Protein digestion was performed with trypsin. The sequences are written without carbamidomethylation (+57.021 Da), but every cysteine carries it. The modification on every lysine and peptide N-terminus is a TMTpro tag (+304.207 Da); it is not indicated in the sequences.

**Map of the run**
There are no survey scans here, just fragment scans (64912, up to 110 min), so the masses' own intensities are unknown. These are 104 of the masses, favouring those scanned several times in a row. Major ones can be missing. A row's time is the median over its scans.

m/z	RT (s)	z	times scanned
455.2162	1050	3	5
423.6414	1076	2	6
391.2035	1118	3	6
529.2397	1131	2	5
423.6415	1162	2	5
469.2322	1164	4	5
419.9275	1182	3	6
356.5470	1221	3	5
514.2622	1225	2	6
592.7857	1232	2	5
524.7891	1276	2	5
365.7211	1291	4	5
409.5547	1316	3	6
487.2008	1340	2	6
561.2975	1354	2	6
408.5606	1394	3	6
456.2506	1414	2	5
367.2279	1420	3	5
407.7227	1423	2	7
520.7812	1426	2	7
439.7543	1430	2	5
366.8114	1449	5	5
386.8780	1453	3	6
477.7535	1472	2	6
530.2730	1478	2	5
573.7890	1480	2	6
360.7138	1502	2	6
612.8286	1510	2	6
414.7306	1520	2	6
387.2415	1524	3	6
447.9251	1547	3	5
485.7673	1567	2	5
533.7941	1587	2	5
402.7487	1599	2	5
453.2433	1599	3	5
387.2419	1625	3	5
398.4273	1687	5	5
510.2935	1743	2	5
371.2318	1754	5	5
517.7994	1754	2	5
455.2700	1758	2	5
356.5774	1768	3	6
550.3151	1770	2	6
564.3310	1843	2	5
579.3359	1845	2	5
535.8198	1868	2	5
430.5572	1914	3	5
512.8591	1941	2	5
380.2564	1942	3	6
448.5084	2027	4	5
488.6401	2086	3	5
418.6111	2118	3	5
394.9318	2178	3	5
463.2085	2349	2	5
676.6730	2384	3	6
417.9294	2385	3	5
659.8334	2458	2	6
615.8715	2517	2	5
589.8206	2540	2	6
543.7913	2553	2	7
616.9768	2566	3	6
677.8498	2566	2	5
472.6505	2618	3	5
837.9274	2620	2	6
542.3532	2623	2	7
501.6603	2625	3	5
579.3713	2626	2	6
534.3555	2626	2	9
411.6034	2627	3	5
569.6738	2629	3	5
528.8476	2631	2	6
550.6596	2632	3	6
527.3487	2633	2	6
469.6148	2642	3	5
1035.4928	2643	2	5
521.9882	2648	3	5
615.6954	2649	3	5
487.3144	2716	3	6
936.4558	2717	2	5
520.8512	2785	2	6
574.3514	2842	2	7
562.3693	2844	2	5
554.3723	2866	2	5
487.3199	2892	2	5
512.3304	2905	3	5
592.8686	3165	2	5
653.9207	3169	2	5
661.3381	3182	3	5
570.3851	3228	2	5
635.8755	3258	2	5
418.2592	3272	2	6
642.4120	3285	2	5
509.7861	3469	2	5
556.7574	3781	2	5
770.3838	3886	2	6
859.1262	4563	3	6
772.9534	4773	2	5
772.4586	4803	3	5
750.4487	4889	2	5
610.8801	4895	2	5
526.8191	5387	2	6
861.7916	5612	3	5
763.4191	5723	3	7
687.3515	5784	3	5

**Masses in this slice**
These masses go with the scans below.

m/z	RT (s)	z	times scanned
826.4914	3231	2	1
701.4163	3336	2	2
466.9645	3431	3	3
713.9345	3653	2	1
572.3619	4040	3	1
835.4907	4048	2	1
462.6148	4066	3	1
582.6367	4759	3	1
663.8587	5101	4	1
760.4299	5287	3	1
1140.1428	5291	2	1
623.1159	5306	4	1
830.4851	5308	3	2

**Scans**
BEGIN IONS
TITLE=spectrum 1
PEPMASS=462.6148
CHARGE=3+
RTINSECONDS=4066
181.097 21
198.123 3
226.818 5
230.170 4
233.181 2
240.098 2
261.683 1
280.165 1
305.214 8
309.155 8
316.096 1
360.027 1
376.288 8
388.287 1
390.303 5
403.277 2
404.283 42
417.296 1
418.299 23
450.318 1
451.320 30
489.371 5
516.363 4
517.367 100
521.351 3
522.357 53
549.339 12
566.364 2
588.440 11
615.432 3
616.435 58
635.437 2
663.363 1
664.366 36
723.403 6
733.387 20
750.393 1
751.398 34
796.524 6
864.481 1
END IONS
Suggested sequence: LMDSIAK
Match probability: 99%
Assignments:
y2	522.36
b3	664.37
b4	751.40
y1	451.32
b1	418.30
b4-H2O	733.39
b2	549.34
intact tag	305.21
a4	723.40
a1	390.30
y3	635.44
y2++	261.68
b5	864.48

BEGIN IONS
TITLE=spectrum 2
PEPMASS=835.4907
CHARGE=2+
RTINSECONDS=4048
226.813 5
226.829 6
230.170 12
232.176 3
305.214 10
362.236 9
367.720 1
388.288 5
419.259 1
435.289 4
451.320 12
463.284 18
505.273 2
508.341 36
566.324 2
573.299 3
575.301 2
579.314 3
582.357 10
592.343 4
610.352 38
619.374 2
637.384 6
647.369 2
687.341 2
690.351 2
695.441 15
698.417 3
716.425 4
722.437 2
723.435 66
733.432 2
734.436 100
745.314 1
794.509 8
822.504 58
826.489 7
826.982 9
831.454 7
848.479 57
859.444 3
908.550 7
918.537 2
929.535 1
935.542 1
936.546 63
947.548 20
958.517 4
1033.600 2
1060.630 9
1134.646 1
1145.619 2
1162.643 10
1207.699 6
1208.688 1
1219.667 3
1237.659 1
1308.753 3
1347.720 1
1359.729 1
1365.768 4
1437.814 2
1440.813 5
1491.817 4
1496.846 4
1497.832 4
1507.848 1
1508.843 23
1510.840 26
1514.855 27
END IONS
Suggested sequence: GTFLVNPEGK
Match probability: 99%
Assignments:
y4	734.44
b4	723.44
b6	936.55
b5	822.50
y5	848.48
b3	610.35
y2	508.34
y6	947.55
b2	463.28
a4	695.44
y1	451.32
a3	582.36
b8	1162.64
intact tag	305.21
b1	362.24
prec-NH3++	826.98
y7	1060.63
a5	794.51
y5-NH3	831.45
a6	908.55
prec-H2O++	826.49
y3	637.38
y8	1207.70
y4-H2O	716.43
a2	435.29
b3-H2O	592.34
b9	1219.67
y9	1308.75
y3-H2O	619.37
b6-H2O	918.54
b7	1033.60
b8-NH3	1145.62
a8	1134.65
y6-H2O	929.54

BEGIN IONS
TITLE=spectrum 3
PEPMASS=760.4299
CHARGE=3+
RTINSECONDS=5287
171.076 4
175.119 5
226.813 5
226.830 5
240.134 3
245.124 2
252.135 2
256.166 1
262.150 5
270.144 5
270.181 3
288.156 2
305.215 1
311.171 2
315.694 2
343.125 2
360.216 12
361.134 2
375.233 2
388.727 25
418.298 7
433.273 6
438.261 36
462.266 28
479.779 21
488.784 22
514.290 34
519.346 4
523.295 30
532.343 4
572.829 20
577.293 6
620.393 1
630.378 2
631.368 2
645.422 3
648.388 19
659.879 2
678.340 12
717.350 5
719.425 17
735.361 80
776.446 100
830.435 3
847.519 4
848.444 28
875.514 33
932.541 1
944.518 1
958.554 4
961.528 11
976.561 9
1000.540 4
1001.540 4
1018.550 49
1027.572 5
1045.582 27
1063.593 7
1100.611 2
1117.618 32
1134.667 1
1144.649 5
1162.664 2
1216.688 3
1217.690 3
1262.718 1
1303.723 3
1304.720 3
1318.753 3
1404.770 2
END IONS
Suggested sequence: LTEAGVTSVVGLLGTDSISR
Match probability: 99%
Assignments:
b5	776.45
y7	735.36
y10	1018.55
b6	875.51
y11	1117.62
y8	848.44
y4	462.27
b8-H2O	1045.58
b3	648.39
b4	719.43
y6	678.34
y9	961.53
b7	976.56
b1	418.30
b8	1063.59
y5	577.29
y1	175.12
VTS-H2O internal	270.14
b9-H2O	1144.65
y7-H2O	717.35
y2	262.15
b7-H2O	958.55
a6	847.52
y10-H2O isotope	1001.54
b2	519.35
y10-H2O	1000.54
y13 isotope	1304.72
y13	1303.72
VGL internal	270.18
y8-H2O	830.44
y12 isotope	1217.69
y12	1216.69
b11	1318.75
b9	1162.66
y2-NH3	245.12
GTDS internal	361.13
y3	375.23
y14	1404.77
VTS internal	288.16
b3-H2O	630.38
VVG internal	256.17
intact tag	305.22
a3	620.39
a9	1134.67

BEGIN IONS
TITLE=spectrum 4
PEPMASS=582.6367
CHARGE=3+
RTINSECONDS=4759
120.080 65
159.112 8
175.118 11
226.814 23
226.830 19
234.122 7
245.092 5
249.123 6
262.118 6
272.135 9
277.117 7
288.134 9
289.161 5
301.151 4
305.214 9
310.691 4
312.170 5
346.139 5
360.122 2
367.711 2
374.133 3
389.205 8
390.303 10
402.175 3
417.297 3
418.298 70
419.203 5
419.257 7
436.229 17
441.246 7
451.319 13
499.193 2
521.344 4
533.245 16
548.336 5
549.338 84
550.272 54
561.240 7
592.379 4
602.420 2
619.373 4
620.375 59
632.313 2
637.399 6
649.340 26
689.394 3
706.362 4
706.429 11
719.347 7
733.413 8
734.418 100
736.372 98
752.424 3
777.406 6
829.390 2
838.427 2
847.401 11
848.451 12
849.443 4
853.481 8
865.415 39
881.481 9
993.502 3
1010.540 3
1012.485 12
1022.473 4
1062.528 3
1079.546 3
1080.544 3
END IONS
Suggested sequence: LMANFESVNFNR
Match probability: 99%
Assignments:
b4	734.42
y6	736.37
b2	549.34
b1	418.30
imm(F)	120.08
b3	620.38
y4	550.27
y7	865.42
y5	649.34
y3	436.23
y4-NH3	533.25
y8	1012.49
y1	175.12
y7-H2O	847.40
a1	390.30
y2-NH3	272.14
intact tag	305.21
b5	881.48
y6-NH3	719.35
NF-CO internal	234.12
FE internal	277.12
NF internal	262.12
FE-CO internal	249.12
y3-NH3	419.20
y2	289.16
a2	521.34
SVN internal	301.15
a3	592.38
b7-H2O isotope	1080.54
b7-H2O	1079.55
b6-NH3	993.50
y5-NH3	632.31

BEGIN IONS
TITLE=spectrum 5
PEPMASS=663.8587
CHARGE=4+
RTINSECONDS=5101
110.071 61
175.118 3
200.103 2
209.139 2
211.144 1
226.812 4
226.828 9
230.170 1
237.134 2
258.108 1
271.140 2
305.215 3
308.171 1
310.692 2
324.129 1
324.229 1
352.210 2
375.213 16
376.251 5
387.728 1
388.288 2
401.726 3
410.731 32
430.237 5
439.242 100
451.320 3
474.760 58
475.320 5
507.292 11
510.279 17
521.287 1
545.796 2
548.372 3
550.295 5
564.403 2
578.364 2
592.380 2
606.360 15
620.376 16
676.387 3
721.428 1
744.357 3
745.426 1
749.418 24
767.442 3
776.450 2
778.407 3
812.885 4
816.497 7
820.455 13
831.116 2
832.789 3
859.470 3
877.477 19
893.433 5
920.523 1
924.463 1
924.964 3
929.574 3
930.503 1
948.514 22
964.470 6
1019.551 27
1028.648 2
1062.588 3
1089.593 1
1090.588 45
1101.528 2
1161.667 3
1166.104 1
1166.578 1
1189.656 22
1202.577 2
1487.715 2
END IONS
Suggested sequence: IGMPLLVHGEVTHADIDIFDR
Match probability: 75%
Close rivals: LGMPLLVHGEVTHADIDIFDR (confidence 20%)
Assignments, taking the likeliest candidate:
imm(H)	110.07
b3	606.36
b5	816.50
y8	964.47
y4	550.30
y7	893.43
b2	475.32
y14++	812.89
y6	778.41
y1	175.12
b6	929.57
intact tag	305.22
b10++	676.39
y13++	744.36
b12-H2O++	767.44
y9	1101.53
y10	1202.58
b7	1028.65
y13	1487.72
a3	578.36
b12++	776.45
PLL internal	324.23
HGE internal	324.13

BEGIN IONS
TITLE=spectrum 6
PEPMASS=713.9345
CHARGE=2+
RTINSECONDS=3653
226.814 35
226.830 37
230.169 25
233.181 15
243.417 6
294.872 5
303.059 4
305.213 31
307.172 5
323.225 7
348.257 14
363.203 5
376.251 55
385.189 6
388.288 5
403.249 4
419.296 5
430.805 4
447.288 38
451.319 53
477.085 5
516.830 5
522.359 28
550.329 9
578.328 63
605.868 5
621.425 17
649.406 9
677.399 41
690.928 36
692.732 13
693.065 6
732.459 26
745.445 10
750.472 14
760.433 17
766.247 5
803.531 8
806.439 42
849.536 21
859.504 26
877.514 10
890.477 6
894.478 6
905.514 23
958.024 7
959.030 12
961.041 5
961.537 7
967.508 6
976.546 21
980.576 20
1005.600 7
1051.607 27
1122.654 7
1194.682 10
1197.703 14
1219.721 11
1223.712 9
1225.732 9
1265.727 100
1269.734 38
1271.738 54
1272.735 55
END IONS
Suggested sequence: AAMVT[Formyl]VAK
Match probability: 90%
Assignments:
b3	578.33
b1	376.25
y1	451.32
b5	806.44
b4	677.40
b2	447.29
intact tag	305.21
y2	522.36
y7	1051.61
y4-H2O	732.46
b6	905.51
b7	976.55
y5	849.54
y6	980.58
y3	621.43
y4	750.47
a1	348.26
a6	877.51
a3	550.33
a4	649.41
a2	419.30

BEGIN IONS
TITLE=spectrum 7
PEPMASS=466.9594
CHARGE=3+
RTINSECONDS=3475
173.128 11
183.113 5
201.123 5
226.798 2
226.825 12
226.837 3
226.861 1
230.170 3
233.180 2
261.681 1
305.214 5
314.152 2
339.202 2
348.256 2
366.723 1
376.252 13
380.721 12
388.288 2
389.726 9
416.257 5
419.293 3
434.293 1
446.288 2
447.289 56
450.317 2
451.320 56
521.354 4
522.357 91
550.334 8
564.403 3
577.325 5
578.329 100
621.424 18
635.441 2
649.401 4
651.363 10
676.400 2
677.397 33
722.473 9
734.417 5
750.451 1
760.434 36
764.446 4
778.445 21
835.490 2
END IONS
Compared with scan 6, the neutral mass is about 28.00 Da lighter. Shared peaks include scan 6's b1, b2, b3, b4, y1, y2 and y3. Shifted by that mass: scan 6's b5 to 778.45, y4 to 722.47.
Suggested sequence: AAMVTVAK
Match probability: 99%
Assignments:
b3	578.33
y2	522.36
b2	447.29
y1	451.32
b5-H2O	760.43
b4	677.40
b5	778.45
y3	621.42
b1	376.25
VT-CO internal	173.13
y4	722.47
a3	550.33
intact tag	305.21
VT internal	201.12
VT-H2O internal	183.11
a4	649.40
a2	419.29
a1	348.26
a5	750.45
y2++	261.68
y1-NH3	434.29

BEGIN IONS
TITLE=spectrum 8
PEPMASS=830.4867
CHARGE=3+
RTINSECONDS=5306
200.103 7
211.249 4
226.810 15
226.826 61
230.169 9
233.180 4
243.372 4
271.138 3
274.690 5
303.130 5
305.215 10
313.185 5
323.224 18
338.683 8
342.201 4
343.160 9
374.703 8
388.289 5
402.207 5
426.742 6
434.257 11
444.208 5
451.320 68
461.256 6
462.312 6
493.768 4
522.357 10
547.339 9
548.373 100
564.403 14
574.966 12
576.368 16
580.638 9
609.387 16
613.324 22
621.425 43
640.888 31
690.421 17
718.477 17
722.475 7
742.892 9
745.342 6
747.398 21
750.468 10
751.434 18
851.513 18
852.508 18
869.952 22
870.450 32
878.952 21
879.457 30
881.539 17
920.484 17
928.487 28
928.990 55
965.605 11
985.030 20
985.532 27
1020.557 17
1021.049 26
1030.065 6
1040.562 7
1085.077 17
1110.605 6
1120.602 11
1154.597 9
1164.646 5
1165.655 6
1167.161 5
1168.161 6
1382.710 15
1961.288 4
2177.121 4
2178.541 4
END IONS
Suggested sequence: KSVIDEVWSDLSAK
Match probability: 99%
Assignments:
y1	451.32
b6++	640.89
b7++	690.42
y3	609.39
b5++	576.37
intact tag	305.22
y2	522.36
y4	722.48
y7	1110.61
b3++	462.31

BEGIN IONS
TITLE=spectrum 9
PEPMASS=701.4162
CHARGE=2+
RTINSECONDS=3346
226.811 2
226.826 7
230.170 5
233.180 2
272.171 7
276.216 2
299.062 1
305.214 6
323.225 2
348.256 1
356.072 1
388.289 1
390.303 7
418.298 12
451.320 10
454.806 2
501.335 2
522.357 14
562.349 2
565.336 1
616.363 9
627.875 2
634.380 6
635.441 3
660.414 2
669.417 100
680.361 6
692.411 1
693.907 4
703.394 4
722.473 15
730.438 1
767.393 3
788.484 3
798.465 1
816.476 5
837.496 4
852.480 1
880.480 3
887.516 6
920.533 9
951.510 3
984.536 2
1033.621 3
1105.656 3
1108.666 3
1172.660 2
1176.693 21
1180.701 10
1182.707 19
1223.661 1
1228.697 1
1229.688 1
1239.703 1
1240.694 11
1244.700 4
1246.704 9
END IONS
Compared with scan 1, this peptide measures about 16.00 Da heavier. Recurring here: scan 1's b1, y1, y2 and y3. Shifted by that mass: scan 1's b2 to 565.34, b3 to 680.36, b4 to 767.39, b5 to 880.48.
Suggested sequence: LM[Oxidation]DSIAK
Match probability: 99%
Assignments:
prec-CH4SO++	669.42
y4	722.47
y2	522.36
b1	418.30
y1	451.32
b3-CH4SO	616.36
y6-CH4SO	920.53
a1	390.30
b3	680.36
b6-CH4SO	887.52
intact tag	305.21
b5-CH4SO	816.48
y5	837.50
b4-CH4SO	703.39
b5	880.48
b4	767.39
y3	635.44
b6	951.51
y6	984.54
b2-CH4SO	501.34
prec-H2O++	692.41
b2	565.34
a5	852.48

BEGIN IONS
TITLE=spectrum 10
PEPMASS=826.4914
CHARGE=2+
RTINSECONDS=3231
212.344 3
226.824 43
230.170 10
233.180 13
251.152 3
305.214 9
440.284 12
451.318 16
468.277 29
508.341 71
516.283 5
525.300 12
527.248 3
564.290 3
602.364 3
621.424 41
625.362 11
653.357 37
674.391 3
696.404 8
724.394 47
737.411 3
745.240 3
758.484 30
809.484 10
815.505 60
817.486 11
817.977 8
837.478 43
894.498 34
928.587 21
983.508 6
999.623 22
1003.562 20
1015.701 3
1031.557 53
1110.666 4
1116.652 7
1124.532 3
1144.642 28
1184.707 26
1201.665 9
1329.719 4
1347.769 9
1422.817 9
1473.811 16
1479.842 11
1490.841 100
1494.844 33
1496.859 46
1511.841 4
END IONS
Suggested sequence: YGQAIGHIGK
Match probability: 99%
Assignments:
y2	508.34
y5	815.51
b7	1031.56
b4	724.39
b5	837.48
y3	621.42
b3	653.36
b6	894.50
y4	758.48
b1	468.28
b8	1144.64
y9	1184.71
y7	999.62
y6	928.59
a7	1003.56
y1	451.32
a1	440.28
b2	525.30
prec-H2O++	817.49
a3	625.36
a5	809.48
intact tag	305.21
b9	1201.67
a4	696.40
prec-NH3++	817.98
a8	1116.65
b7++	516.28
y8-NH3	1110.67
HI internal	251.15

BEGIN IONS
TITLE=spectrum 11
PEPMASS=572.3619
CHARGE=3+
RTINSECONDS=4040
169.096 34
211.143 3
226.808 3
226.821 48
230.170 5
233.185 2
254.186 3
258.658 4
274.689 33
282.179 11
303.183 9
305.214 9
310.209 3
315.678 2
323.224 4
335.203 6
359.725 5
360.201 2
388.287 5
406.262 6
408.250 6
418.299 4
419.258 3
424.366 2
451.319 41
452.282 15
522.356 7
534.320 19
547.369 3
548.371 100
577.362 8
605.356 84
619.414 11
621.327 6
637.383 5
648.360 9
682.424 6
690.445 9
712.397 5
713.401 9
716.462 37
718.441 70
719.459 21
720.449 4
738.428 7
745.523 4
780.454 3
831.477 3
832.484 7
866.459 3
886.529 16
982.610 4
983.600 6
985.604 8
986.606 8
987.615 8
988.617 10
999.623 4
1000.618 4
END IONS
Suggested sequence: TQAIPALPAPK
Match probability: 99%
Assignments:
y2	548.37
b3	605.36
b4	718.44
y1	451.32
y4	716.46
PA internal	169.10
y2++	274.69
b2	534.32
b6	886.53
AIP internal	282.18
y3	619.41
a4	690.45
intact tag	305.21
a3	577.36
b1	406.26
b7	999.62
IP internal	211.14
y3++	310.21

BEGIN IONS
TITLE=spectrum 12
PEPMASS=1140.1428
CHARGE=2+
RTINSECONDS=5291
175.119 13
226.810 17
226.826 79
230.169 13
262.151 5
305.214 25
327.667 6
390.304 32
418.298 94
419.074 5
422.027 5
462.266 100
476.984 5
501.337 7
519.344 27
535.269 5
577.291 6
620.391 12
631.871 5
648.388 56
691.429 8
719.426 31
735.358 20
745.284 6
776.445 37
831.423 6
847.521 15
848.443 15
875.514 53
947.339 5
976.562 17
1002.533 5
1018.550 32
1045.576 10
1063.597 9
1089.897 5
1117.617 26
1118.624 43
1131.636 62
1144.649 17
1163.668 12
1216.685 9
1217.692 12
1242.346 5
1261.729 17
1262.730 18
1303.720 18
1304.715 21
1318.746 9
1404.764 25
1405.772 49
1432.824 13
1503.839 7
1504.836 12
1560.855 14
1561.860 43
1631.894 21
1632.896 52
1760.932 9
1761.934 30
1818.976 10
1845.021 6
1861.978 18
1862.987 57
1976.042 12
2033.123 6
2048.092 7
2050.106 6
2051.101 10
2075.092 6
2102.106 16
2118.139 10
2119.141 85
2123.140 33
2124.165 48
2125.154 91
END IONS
Same neutral mass as scan 3, in a different charge state and at about the same time. Shared peaks include scan 3's y5, y7, y8, y10, y11, y12, y13 and y14.
Suggested sequence: LTEAGVTSVVGLLGTDSISR
Match probability: 99%
Assignments:
y4	462.27
b1	418.30
prec-NH3++	1131.64
b3	648.39
b6	875.51
b5	776.45
y10	1018.55
a1	390.30
b4	719.43
b2	519.34
y11	1117.62
y14	1404.76
intact tag	305.21
y13 isotope	1304.72
y17	1631.89
y7	735.36
b10 isotope	1262.73
y13	1303.72
y19	1861.98
b7	976.56
b10	1261.73
b9-H2O	1144.65
a6	847.52
y8	848.44
y16	1560.86
y1	175.12
a3	620.39
y15 isotope	1504.84
y12 isotope	1217.69
b8-H2O	1045.58
b8	1063.60
y18	1760.93
b11	1318.75
y12	1216.69
a4	691.43
b2-H2O	501.34
y15	1503.84
y8-NH3	831.42
y5	577.29
y2	262.15

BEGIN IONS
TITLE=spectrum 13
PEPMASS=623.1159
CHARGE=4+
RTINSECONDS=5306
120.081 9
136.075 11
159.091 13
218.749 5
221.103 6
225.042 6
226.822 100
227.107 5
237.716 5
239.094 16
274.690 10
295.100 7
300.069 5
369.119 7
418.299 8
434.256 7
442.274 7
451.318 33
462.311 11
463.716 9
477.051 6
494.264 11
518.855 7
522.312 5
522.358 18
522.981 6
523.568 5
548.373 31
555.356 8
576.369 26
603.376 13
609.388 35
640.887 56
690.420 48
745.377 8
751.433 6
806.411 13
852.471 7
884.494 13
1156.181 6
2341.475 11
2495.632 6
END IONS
Same neutral mass as scan 8, in a different charge state and at about the same time. The peaks in common include scan 8's b3++, b5++, b6++, b7++, y1, y2 and y3.
Suggested sequence: KSVIDEVWSDLSAK
Match probability: 99%
Assignments:
b6++	640.89
b7++	690.42
y3	609.39
y1	451.32
b5++	576.37
y2	522.36
b10++	884.49
imm(W)	159.09
b3++	462.31
b4++	518.86

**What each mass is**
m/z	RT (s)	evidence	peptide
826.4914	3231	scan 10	YGQAIGHIGK
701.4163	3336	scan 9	LM[Oxidation]DSIAK
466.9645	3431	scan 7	AAMVTVAK
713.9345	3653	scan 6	AAMVT[Formyl]VAK
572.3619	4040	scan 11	TQAIPALPAPK
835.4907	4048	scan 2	GTFLVNPEGK
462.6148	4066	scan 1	LMDSIAK
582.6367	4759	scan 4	LMANFESVNFNR
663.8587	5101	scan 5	IGMPLLVHGEVTHADIDIFDR (I or L uncertain)
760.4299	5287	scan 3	LTEAGVTSVVGLLGTDSISR
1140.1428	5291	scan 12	LTEAGVTSVVGLLGTDSISR
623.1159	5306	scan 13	KSVIDEVWSDLSAK
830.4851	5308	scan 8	KSVIDEVWSDLSAK